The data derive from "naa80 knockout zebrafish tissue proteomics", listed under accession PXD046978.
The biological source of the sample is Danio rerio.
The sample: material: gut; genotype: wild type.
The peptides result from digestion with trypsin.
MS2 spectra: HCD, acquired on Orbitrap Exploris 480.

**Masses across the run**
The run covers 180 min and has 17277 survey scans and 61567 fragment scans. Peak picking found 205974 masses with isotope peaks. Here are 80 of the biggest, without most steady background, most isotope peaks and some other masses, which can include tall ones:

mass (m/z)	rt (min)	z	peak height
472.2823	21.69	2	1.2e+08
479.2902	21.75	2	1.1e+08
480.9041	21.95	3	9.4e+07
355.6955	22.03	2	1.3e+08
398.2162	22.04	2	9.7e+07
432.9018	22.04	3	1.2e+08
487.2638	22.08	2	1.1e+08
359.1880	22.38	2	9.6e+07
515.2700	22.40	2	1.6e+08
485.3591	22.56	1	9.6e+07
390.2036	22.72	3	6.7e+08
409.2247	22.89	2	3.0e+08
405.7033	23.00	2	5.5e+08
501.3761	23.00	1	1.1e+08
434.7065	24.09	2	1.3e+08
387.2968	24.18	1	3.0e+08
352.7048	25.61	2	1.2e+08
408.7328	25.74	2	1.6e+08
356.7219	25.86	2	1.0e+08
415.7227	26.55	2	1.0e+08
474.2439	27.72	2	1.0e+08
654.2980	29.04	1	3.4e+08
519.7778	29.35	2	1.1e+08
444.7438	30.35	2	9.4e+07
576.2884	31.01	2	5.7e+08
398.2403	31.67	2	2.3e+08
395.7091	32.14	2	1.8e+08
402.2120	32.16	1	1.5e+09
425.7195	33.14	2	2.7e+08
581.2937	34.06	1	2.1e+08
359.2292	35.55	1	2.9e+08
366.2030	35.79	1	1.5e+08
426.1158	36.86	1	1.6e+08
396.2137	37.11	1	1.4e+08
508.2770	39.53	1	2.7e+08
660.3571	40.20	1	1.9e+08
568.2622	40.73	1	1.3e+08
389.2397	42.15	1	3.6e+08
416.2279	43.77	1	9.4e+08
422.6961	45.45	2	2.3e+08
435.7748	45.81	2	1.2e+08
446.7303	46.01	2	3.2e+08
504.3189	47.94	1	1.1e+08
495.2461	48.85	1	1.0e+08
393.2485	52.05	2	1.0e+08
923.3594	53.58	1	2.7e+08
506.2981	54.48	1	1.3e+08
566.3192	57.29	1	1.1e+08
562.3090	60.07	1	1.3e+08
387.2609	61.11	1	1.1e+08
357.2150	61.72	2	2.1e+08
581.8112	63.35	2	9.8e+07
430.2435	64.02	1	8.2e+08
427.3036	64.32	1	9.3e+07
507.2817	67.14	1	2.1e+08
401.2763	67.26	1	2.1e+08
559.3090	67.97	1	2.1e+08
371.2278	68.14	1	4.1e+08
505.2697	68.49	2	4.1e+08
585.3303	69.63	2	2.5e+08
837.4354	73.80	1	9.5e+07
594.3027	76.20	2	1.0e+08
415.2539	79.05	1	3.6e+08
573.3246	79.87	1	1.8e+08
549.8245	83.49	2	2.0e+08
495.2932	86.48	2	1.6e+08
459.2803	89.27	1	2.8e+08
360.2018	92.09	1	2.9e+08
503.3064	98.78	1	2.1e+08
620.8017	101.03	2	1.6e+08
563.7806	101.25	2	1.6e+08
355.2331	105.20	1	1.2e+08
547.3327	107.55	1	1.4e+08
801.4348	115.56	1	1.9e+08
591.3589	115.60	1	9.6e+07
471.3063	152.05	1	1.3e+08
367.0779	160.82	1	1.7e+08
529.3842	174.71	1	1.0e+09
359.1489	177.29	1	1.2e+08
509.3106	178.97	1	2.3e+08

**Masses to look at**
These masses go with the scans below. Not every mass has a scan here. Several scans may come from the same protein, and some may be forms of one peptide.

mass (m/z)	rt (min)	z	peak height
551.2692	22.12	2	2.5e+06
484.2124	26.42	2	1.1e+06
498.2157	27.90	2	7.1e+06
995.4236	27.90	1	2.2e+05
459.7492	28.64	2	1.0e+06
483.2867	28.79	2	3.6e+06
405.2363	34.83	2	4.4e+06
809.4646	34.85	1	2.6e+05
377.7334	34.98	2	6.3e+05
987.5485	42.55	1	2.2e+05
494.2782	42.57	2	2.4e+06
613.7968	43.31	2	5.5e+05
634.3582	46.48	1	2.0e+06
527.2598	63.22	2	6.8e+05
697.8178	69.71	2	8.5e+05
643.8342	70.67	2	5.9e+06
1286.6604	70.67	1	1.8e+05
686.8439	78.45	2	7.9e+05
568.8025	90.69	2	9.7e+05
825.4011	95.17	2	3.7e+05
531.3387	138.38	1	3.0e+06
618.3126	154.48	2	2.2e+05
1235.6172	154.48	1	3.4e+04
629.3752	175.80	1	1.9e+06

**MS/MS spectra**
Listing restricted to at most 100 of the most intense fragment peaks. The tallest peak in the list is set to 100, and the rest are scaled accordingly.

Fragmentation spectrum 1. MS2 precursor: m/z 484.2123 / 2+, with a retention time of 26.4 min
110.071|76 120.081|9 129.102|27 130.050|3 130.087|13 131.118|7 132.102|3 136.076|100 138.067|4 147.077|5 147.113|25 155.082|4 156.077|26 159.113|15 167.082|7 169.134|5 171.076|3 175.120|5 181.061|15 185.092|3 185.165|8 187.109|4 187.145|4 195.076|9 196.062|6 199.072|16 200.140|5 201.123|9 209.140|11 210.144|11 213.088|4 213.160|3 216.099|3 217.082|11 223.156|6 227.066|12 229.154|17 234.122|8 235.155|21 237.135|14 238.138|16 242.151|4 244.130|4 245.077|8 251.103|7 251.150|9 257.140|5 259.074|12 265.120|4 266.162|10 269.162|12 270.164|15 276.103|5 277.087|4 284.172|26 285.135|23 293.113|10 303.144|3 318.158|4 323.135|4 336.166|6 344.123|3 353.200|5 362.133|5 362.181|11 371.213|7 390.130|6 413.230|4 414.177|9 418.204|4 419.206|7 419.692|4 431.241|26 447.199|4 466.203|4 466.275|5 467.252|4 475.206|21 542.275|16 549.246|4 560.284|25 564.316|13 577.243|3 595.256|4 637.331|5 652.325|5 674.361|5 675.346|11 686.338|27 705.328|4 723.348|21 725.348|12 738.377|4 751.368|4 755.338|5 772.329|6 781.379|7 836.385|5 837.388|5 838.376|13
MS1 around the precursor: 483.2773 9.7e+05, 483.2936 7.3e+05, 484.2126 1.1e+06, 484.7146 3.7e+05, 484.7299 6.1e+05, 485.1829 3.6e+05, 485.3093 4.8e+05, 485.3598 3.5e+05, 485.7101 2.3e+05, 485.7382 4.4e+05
Top candidate: EDYEFHK (prob. 99%)
Protein: Uncharacterized protein LOC767682 (sb:cb283, Q08CQ0)
Labelled peaks: y1 at 147.113, y2 at 284.172, y3 at 431.241, y4 at 560.284, y5 at 723.348, y5++ at 362.181, y6 at 838.376, y6++ at 419.692, b2 at 245.077, y1-H2O at 129.102, y1-NH3 at 130.087, y2-H2O at 266.162, y3-H2O at 413.230, y4-H2O at 542.275, b2-H2O at 227.066, b3-H2O at 390.130, a2 at 217.082, precursor-H2O++ at 475.206, internal FH-CO at 257.140, internal YE-CO at 265.120, internal FH at 285.135, internal YE at 293.113, internal EFH at 414.177, internal YEFH at 577.243, imm H at 110.071, imm F at 120.081, imm Y at 136.076

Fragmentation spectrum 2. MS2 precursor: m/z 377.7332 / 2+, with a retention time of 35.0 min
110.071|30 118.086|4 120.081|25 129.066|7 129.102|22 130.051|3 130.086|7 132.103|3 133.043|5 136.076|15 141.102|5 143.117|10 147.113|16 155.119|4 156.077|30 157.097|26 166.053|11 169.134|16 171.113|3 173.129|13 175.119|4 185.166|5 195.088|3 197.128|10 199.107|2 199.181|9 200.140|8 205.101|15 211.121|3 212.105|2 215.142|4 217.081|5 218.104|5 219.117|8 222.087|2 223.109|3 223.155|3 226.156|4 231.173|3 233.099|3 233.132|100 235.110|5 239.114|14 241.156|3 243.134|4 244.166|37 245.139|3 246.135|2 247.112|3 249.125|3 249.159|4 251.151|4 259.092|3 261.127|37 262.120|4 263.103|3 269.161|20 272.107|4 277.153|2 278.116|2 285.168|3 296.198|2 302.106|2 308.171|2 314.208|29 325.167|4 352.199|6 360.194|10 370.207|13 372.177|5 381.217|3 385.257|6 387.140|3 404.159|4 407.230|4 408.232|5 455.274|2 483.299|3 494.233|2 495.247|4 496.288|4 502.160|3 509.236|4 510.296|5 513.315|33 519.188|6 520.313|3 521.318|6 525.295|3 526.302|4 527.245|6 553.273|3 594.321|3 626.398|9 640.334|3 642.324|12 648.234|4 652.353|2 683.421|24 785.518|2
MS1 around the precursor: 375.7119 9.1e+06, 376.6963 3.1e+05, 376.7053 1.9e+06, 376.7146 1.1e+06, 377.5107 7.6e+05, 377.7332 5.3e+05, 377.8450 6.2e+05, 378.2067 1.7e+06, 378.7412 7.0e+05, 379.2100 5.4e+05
Top candidate: AGLQRPL (prob. 85%)
Protein: Uncharacterized protein LOC767682 (sb:cb283, Q08CQ0)
Labelled peaks: y1 at 132.103, y3 at 385.257, y4 at 513.315, y5 at 626.398, y6 at 683.421, b2 at 129.066, b4 at 370.207, y4-NH3 at 496.288, b4-H2O at 352.199

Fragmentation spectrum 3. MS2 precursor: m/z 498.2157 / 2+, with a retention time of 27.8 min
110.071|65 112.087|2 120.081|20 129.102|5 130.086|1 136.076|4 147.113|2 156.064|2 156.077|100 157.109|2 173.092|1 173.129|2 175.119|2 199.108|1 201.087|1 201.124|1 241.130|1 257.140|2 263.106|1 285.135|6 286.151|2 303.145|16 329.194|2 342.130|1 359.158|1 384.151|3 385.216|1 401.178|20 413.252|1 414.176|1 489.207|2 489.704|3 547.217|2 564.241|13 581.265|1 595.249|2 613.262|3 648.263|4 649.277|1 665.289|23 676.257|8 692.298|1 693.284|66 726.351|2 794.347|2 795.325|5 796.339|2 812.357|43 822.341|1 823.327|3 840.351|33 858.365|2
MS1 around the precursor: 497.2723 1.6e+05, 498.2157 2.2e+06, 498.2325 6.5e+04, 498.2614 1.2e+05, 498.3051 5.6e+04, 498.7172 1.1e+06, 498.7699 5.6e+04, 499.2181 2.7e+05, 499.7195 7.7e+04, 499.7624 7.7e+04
Top candidate: REDYEFH (prob. 98%)
Protein: Uncharacterized protein LOC767682 (sb:cb283, Q08CQ0)
Labelled peaks: y1 at 156.077, y2 at 303.145, y4 at 595.249, b2 at 286.151, b3 at 401.178, b4 at 564.241, b5 at 693.284, b6 at 840.351, y2-H2O at 285.135, y3-H2O at 414.176, b3-NH3 at 384.151, b4-NH3 at 547.217, b5-NH3 at 676.257, b6-H2O at 822.341, b6-NH3 at 823.327, a5 at 665.289, a6 at 812.357, precursor-H2O++ at 489.207, precursor-NH3++ at 489.704, imm H at 110.071, imm R-NH3 at 112.087, imm F at 120.081, imm Y at 136.076

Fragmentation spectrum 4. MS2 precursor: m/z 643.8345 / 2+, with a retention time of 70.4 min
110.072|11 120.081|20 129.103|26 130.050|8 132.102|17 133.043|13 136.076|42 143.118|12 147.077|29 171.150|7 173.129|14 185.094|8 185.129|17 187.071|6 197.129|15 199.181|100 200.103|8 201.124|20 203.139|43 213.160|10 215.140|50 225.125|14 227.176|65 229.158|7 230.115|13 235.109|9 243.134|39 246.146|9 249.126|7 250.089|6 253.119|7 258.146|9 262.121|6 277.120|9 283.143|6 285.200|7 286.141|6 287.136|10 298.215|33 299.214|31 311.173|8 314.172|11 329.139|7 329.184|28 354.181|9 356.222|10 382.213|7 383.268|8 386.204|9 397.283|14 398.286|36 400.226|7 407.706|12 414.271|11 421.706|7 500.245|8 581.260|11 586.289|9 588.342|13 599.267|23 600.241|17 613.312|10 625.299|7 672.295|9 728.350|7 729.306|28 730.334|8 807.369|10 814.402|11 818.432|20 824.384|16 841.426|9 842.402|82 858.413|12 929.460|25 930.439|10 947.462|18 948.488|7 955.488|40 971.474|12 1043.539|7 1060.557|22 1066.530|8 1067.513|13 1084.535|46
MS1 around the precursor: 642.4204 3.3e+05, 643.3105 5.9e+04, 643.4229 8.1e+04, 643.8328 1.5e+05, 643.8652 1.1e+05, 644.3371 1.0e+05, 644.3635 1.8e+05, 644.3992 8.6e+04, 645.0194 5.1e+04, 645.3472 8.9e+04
Top candidate: NKEQGDGIIELA (prob. 99%)
Protein: Uncharacterized protein LOC767682 (sb:cb283, Q08CQ0)
Labelled peaks: y2 at 203.139, b4 at 500.245, b6 at 672.295, b7 at 729.306, b8 at 842.402, b8++ at 421.706, b9 at 955.488, b10 at 1084.535, y2-H2O at 185.129, y3-H2O at 314.172, b3-H2O at 354.181, b8-H2O at 824.384, b10-H2O at 1066.530, b10-NH3 at 1067.513, a8 at 814.402, internal DGI at 286.141, internal KEQ at 386.204

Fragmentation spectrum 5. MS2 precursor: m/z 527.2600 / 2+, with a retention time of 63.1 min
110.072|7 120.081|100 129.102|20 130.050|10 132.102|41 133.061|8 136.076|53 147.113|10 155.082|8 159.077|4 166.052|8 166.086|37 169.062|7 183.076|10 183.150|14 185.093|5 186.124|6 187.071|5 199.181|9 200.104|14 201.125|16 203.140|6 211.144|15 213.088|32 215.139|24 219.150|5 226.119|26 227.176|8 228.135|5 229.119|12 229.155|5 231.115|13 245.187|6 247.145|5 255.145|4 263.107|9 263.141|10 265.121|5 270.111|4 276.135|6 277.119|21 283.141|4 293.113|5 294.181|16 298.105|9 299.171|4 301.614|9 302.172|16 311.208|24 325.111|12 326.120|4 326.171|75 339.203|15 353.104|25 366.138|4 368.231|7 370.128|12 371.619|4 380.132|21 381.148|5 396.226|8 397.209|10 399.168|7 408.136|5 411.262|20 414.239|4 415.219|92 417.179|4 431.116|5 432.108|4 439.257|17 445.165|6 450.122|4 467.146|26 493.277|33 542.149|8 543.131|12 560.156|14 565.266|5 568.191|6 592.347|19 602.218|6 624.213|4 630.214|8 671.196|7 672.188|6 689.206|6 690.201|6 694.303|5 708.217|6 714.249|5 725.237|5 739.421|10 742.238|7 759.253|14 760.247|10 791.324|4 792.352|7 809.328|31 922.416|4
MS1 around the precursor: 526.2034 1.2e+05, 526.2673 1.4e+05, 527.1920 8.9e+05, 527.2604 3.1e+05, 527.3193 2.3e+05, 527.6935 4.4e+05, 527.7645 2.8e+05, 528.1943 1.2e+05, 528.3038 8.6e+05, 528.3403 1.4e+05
Top candidate: GKSEYEDIL (prob. 60%)
Protein: Uncharacterized protein LOC767682 (sb:cb283, Q08CQ0), if the peptide is right
Labelled peaks: y1 at 132.102, y2 at 245.187, b2 at 186.124, b5 at 565.266, b6 at 694.303, b7 at 809.328, b8 at 922.416, y2-H2O at 227.176, b3-H2O at 255.145, b7-H2O at 791.324, imm Y at 136.076

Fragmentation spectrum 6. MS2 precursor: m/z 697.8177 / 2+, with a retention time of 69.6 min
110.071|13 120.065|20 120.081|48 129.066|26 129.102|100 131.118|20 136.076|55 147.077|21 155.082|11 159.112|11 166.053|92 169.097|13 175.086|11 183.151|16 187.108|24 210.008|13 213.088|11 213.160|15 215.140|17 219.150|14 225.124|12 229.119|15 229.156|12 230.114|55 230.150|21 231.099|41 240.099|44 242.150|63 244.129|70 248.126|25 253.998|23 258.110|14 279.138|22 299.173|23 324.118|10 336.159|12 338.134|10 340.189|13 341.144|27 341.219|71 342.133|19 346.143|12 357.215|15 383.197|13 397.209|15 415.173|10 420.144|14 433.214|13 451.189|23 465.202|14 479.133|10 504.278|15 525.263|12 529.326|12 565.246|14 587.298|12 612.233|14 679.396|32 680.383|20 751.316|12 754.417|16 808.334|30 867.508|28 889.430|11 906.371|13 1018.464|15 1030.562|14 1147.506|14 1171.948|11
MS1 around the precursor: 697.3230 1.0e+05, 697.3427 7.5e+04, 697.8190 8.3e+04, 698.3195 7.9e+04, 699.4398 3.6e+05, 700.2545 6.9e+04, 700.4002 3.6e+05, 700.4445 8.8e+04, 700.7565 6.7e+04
Top candidate: LQYC(cam)GEGPIEQT (prob. 99%)
Protein: Uncharacterized protein LOC767682 (sb:cb283, Q08CQ0)
Labelled peaks: y1 at 120.065, y2 at 248.126, y5 at 587.298, b2 at 242.150, b4 at 565.246, b6 at 751.316, b7 at 808.334, b9 at 1018.464, b10 at 1147.506, y2-H2O at 230.114, y2-NH3 at 231.099, b2-NH3 at 225.124, internal PIE at 340.189, internal GEGP at 341.144, internal EGPI at 397.209, imm Y at 136.076

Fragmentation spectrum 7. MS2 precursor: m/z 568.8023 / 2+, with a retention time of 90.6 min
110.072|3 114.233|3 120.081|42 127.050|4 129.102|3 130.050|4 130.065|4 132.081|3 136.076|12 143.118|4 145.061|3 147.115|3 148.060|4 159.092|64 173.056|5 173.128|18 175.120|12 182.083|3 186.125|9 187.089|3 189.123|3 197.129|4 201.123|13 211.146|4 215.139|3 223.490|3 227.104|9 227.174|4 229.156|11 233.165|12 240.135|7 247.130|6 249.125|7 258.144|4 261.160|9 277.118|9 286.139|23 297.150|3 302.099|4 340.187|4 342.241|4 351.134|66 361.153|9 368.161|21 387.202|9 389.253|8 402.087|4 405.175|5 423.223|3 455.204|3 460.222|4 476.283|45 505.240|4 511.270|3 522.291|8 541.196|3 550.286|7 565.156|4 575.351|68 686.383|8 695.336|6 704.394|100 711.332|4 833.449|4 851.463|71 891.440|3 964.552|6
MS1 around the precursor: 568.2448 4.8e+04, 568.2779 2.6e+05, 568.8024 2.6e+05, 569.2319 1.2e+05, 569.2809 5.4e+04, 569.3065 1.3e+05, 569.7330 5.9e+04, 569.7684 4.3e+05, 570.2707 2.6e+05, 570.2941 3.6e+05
Top candidate: GDLFEVSTIR (prob. 99%)
Protein: Uncharacterized protein LOC767682 (sb:cb283, Q08CQ0)
Labelled peaks: y1 at 175.120, y3 at 389.253, y4 at 476.283, y5 at 575.351, y6 at 704.394, y7 at 851.463, y8 at 964.552, b2 at 173.056, b3 at 286.139, y6-H2O at 686.383, y7-H2O at 833.449, a2 at 145.061, a3 at 258.144, internal TI-H2O at 197.129, internal TI at 215.139, internal LF-CO at 233.165, internal FE-CO at 249.125, internal LF at 261.160, internal FE at 277.118, imm F at 120.081

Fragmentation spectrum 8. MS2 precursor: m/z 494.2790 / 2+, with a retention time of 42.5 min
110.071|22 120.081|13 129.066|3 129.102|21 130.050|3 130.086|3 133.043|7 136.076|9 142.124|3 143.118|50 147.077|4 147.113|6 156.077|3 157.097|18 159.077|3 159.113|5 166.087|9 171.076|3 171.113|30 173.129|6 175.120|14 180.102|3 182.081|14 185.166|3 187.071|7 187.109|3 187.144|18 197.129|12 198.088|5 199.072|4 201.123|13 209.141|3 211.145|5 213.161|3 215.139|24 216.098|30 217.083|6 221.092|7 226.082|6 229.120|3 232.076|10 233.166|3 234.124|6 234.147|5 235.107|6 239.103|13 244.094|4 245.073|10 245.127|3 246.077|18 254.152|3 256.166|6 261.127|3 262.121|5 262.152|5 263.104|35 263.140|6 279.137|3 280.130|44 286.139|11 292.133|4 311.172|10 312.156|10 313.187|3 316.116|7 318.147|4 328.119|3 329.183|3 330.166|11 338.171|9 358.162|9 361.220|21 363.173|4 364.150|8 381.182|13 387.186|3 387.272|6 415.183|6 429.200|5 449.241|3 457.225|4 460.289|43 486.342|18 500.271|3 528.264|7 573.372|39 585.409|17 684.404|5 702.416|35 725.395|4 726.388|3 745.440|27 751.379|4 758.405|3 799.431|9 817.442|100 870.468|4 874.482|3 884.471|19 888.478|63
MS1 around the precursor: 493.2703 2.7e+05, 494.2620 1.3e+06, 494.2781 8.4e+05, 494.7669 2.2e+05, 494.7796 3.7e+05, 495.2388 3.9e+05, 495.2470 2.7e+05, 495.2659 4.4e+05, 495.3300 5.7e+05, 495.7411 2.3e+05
Top candidate: VADELVVSR (prob. 99%)
Protein: Uncharacterized protein LOC767682 (sb:cb283, Q08CQ0)
Labelled peaks: y1 at 175.120, y2 at 262.152, y3 at 361.220, y4 at 460.289, y5 at 573.372, y6 at 702.416, y7 at 817.442, y8 at 888.478, b2 at 171.113, b3 at 286.139, b4 at 415.183, b5 at 528.264, y2-NH3 at 245.127, y6-H2O at 684.404, y7-H2O at 799.431, y8-H2O at 870.468, a2 at 143.118, a4 at 387.186, a5 at 500.271, internal ADE at 316.116, internal DEL at 358.162, internal ADEL at 429.200

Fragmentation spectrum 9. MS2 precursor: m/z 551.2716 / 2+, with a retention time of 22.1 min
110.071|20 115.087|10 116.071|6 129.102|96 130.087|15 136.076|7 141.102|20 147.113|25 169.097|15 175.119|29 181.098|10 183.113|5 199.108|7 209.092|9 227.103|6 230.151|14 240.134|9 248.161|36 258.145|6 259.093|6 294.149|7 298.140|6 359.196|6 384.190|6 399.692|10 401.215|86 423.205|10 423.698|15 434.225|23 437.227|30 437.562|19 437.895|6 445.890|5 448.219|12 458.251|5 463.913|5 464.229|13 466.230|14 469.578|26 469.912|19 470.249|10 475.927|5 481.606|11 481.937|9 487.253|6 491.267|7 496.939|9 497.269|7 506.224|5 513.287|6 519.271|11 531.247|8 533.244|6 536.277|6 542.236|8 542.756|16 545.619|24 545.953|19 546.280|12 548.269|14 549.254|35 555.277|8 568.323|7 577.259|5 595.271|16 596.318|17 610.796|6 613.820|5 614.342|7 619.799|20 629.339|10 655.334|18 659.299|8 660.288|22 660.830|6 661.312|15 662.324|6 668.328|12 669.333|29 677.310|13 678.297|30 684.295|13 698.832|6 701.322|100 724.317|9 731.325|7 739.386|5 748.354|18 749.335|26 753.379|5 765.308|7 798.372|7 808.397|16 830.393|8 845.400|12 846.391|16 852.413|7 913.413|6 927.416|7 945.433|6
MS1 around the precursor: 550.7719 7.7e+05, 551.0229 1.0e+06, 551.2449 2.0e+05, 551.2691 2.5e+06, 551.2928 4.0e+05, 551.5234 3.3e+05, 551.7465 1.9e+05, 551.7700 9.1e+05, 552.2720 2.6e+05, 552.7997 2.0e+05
Top candidate: RDIGGSDPER (prob. 95%)
Protein: Uncharacterized protein LOC767682 (sb:cb283, Q08CQ0)
Labelled peaks: y1 at 175.119, y3 at 401.215, y6 at 660.288, y8 at 830.393, y9 at 945.433, b7 at 701.322, b8 at 798.372, b8++ at 399.692, b9 at 927.416, y3-NH3 at 384.190, b7-NH3 at 684.295, precursor-NH3++ at 542.756

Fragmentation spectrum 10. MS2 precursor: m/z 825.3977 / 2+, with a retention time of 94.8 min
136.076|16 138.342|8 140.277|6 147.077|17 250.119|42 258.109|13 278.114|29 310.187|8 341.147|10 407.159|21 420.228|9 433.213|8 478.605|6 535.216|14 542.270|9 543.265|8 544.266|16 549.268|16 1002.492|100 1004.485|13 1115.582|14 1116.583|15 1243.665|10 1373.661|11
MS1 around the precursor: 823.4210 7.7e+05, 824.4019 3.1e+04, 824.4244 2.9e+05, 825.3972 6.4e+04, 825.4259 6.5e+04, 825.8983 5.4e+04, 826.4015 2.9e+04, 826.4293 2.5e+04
Top candidate: NYEQLPNELEC(cam)LK (prob. 99%)
Protein: Uncharacterized protein LOC767682 (sb:cb283, Q08CQ0)
Labelled peaks: y3 at 420.228, y4 at 549.268, y8 at 1002.492, y9 at 1115.582, b2 at 278.114, b3 at 407.159, b4 at 535.216, a2 at 250.119, internal EQ at 258.109, internal PNE at 341.147, imm Y at 136.076, y9 13C at 1116.583

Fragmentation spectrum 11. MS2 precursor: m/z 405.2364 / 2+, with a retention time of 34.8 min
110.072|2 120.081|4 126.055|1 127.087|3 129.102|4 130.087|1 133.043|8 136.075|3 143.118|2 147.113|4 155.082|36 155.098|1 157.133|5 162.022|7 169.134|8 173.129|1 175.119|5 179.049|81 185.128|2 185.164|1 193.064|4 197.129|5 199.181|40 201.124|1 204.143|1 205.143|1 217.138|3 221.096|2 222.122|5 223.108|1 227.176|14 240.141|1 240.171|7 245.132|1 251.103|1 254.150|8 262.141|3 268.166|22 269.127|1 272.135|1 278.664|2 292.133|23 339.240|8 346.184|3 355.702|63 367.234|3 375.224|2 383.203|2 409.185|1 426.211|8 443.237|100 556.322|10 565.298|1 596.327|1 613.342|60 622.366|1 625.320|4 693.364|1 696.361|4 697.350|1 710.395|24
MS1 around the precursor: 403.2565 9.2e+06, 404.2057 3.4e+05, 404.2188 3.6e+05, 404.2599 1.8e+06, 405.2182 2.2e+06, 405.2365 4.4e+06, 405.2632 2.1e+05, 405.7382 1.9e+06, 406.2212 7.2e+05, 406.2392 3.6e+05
Top candidate: VPGLPGNR (prob. 99%)
Protein: Uncharacterized protein LOC767682 (sb:cb283, Q08CQ0)
Labelled peaks: y1 at 175.119, y3 at 346.184, y4 at 443.237, y4++ at 222.122, y5 at 556.322, y5++ at 278.664, y6 at 613.342, y7 at 710.395, y7++ at 355.702, b2 at 197.129, b3 at 254.150, b4 at 367.234, y2-NH3 at 272.135, y4-NH3 at 426.211, y7-NH3 at 693.364, a2 at 169.134, a4 at 339.240, internal PG-CO at 127.087, internal PG at 155.082, internal PGL at 268.166, internal PGN at 269.127

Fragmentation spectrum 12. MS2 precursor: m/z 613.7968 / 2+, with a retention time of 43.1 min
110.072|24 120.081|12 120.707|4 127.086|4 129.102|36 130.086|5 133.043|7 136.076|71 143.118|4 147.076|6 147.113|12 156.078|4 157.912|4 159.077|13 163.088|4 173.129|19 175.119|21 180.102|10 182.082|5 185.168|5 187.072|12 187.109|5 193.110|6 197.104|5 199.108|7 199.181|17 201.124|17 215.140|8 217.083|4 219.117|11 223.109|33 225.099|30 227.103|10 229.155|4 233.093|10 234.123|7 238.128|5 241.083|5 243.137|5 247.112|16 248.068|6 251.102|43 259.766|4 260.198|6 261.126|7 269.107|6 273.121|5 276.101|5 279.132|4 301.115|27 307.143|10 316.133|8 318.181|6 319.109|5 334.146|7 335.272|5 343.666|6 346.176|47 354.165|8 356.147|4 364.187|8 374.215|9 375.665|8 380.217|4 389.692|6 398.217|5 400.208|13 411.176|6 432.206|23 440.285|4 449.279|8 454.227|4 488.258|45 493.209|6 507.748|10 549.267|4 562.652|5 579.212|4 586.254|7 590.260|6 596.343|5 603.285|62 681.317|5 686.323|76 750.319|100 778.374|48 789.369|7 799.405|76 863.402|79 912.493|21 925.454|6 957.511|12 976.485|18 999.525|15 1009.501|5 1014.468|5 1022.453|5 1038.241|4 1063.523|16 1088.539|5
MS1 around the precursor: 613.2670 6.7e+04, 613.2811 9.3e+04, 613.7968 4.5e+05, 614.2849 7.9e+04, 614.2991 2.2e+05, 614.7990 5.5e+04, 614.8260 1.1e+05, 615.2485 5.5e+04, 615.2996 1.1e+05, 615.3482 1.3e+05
Top candidate: YSIIM(ox)DNGAAR (prob. 99%)
Protein: Uncharacterized protein LOC767682 (sb:cb283, Q08CQ0)
Labelled peaks: y1 at 175.119, y4 at 374.215, y5 at 488.258, y6 at 603.285, y7 at 750.319, y7++ at 375.665, y8 at 863.402, y8++ at 432.206, y9 at 976.485, y10 at 1063.523, b2 at 251.102, b3 at 364.187, y6-NH3 at 586.254, y7-CH4SO at 686.323, y7-CH4SO++ at 343.666, y8-CH4SO at 799.405, y8-CH4SO++ at 400.208, y9-CH4SO at 912.493, y10-CH4SO at 999.525, b2-H2O at 233.093, b3-H2O at 346.176, a2 at 223.109, internal SI-CO at 173.129, internal SI at 201.124, internal IM(ox) at 261.126, imm Y at 136.076

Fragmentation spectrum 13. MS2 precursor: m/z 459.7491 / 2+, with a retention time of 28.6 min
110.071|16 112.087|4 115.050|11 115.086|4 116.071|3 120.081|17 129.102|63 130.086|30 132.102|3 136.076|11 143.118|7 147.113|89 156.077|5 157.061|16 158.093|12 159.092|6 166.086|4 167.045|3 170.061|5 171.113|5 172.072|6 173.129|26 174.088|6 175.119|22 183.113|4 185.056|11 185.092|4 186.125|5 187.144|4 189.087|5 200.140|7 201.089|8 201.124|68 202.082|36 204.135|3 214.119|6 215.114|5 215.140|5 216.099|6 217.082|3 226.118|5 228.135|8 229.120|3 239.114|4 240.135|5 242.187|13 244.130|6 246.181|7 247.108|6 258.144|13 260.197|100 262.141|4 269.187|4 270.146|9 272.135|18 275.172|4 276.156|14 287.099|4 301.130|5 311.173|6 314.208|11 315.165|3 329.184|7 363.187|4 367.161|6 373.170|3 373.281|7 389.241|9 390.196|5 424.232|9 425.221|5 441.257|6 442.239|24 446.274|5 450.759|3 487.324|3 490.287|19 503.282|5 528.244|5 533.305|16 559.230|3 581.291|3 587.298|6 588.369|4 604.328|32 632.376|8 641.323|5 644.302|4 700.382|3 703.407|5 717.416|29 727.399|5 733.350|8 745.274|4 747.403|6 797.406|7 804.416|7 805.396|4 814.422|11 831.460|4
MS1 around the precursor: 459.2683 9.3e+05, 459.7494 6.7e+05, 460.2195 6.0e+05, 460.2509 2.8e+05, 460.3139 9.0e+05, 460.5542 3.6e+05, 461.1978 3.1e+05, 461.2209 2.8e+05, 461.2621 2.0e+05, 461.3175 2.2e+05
Top candidate: SNLNTLEK (prob. 99%)
Protein: Uncharacterized protein LOC767682 (sb:cb283, Q08CQ0)
Labelled peaks: y1 at 147.113, y2 at 276.156, y3 at 389.241, y4 at 490.287, y5 at 604.328, y6 at 717.416, y7 at 831.460, b2 at 202.082, b3 at 315.165, y1-H2O at 129.102, y1-NH3 at 130.086, y2-H2O at 258.144, y5-NH3 at 587.298, y6-NH3 at 700.382, y7-NH3 at 814.422, b2-NH3 at 185.056, a2 at 174.088, internal LNT-H2O at 311.173, internal LNT at 329.184

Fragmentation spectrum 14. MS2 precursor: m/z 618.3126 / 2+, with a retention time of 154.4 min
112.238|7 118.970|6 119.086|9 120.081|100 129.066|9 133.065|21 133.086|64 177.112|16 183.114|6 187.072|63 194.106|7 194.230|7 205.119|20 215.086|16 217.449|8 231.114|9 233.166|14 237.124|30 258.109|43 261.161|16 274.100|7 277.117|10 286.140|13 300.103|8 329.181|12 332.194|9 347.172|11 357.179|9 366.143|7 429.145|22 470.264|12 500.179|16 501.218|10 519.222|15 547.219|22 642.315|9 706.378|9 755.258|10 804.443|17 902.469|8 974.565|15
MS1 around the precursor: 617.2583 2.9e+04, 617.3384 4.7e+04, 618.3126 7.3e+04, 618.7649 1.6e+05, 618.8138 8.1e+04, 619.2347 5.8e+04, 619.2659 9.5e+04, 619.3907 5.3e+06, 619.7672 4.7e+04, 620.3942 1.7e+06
Top candidate: AGEVLGDLFEVS (prob. 99%)
Protein: Uncharacterized protein LOC767682 (sb:cb283, Q08CQ0)
Labelled peaks: y2 at 205.119, b2 at 129.066, b3 at 258.109, b4 at 357.179, b5 at 470.264, b7 at 642.315, b9 at 902.469, a4 at 329.181, internal GEV at 286.140, imm F at 120.081

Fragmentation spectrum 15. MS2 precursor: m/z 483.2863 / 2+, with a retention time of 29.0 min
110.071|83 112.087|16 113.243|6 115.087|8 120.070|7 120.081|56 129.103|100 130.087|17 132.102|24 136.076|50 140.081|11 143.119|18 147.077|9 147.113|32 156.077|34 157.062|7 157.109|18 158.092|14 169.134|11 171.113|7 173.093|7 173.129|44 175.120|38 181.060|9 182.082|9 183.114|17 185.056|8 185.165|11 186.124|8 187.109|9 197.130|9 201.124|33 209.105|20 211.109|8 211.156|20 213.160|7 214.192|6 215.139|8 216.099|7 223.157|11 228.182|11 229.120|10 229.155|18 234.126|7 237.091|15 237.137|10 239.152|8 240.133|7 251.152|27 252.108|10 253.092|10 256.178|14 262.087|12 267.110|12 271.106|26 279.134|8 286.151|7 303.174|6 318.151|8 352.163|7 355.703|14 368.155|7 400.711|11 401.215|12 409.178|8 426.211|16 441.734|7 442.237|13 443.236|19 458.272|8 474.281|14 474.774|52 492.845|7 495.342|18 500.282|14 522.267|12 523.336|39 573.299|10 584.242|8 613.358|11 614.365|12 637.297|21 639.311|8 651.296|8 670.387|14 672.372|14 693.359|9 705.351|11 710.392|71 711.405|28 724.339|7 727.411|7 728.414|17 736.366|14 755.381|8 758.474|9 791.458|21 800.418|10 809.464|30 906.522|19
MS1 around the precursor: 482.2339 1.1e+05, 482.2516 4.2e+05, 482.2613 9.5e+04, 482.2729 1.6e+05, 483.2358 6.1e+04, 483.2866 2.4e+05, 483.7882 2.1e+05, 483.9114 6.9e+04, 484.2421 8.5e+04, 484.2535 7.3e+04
Against scan 11, this peptide measures about 156.10 Da heavier. Shared peaks include that scan's y1, y4, y7 and y7++. Moved by the same mass: scan 11's b4 to 523.336 (b5 here).
Top candidate: RVPGLPGNR (prob. 95%)
Protein: Uncharacterized protein LOC767682 (sb:cb283, Q08CQ0)
Labelled peaks: y1 at 175.120, y4 at 443.236, y7 at 710.392, y7++ at 355.703, y8 at 809.464, b2 at 256.178, b5 at 523.336, b8 at 791.458, y1-H2O at 157.109, y1-NH3 at 158.092, y4-NH3 at 426.211, y7-NH3 at 693.359, b2-NH3 at 239.152, a2 at 228.182, a5 at 495.342, precursor-H2O++ at 474.281, precursor-NH3++ at 474.774, imm R-NH3 at 112.087

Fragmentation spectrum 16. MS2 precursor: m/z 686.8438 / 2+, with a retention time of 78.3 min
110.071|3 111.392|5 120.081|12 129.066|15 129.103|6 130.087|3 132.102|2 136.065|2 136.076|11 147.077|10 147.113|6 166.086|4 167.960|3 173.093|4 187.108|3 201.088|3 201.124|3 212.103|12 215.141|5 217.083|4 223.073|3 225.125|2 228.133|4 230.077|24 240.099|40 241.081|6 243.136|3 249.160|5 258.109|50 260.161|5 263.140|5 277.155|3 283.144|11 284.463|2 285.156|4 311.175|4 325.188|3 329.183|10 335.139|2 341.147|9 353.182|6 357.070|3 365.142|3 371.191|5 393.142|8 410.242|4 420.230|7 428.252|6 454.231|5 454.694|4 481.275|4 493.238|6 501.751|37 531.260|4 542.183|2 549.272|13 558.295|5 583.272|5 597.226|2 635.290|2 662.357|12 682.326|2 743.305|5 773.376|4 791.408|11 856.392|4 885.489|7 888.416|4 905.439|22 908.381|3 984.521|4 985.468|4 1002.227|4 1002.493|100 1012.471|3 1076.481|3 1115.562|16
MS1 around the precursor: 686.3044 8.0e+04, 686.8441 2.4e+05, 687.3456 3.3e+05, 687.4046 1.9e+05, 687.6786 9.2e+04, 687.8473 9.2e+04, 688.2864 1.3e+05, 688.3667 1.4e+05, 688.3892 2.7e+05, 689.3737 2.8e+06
Compared with scan 10, the neutral mass is about 277.11 Da lighter. Recurring here: scan 10's y3, y4 and y8. Moved by the same mass: that scan's b4 to 258.109 (b2 here).
Top candidate: EQLPNELEC(cam)LK (prob. 99%)
Protein: Uncharacterized protein LOC767682 (sb:cb283, Q08CQ0)
Labelled peaks: y1 at 147.113, y3 at 420.230, y4 at 549.272, y5 at 662.357, y6 at 791.408, y7 at 905.439, y8 at 1002.493, y8++ at 501.751, y9++ at 558.295, b2 at 258.109, b3 at 371.191, y1-H2O at 129.103, y1-NH3 at 130.087, y4-H2O at 531.260, y7-NH3 at 888.416, y8-NH3 at 985.468, y8-NH3++ at 493.238, b2-H2O at 240.099, b2-NH3 at 241.081, b3-H2O at 353.182, internal PN at 212.103, internal EL-CO at 215.141, internal EL-H2O at 225.125, internal EL at 243.136, internal LPN at 325.188, internal PNE at 341.147, internal LPNE at 454.231, internal PNELE at 583.272, internal PNELEC(cam) at 743.305

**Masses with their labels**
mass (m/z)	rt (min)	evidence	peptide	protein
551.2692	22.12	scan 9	RDIGGSDPER	sb:cb283
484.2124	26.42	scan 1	EDYEFHK	sb:cb283
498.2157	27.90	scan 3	REDYEFH	sb:cb283
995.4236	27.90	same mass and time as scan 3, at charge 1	REDYEFH	sb:cb283
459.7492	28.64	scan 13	SNLNTLEK	sb:cb283
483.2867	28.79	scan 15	RVPGLPGNR	sb:cb283
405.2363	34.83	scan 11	VPGLPGNR	sb:cb283
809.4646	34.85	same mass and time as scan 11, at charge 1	VPGLPGNR	sb:cb283
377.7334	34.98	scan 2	AGLQRPL	sb:cb283
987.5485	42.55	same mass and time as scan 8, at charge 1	VADELVVSR	sb:cb283
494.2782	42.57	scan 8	VADELVVSR	sb:cb283
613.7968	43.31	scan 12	YSIIM(ox)DNGAAR	sb:cb283
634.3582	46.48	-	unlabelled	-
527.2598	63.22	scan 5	GKSEYEDIL (uncertain)	sb:cb283, if the peptide is right
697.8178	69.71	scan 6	LQYC(cam)GEGPIEQT	sb:cb283
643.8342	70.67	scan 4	NKEQGDGIIELA	sb:cb283
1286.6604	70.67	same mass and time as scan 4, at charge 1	NKEQGDGIIELA	sb:cb283
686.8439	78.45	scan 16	EQLPNELEC(cam)LK	sb:cb283
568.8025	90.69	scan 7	GDLFEVSTIR	sb:cb283
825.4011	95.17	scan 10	NYEQLPNELEC(cam)LK	sb:cb283
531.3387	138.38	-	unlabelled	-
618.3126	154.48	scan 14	AGEVLGDLFEVS	sb:cb283
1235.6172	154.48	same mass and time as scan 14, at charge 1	AGEVLGDLFEVS	sb:cb283
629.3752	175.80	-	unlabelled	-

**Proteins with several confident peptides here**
- Scans 1, 2, 3, 4, 6, 7, 8, 9, 10, 11, 12, 13, 14, 15 and 16: 15 peptides of Uncharacterized protein LOC767682 (sb:cb283, Q08CQ0). These scans cover residues 28-40, 61-69, 102-108, 157-168, 179-188, 213-220, 245-256, 326-334, 389-399 and 410-432 of its 512 residues. Scan 5 may belong here too.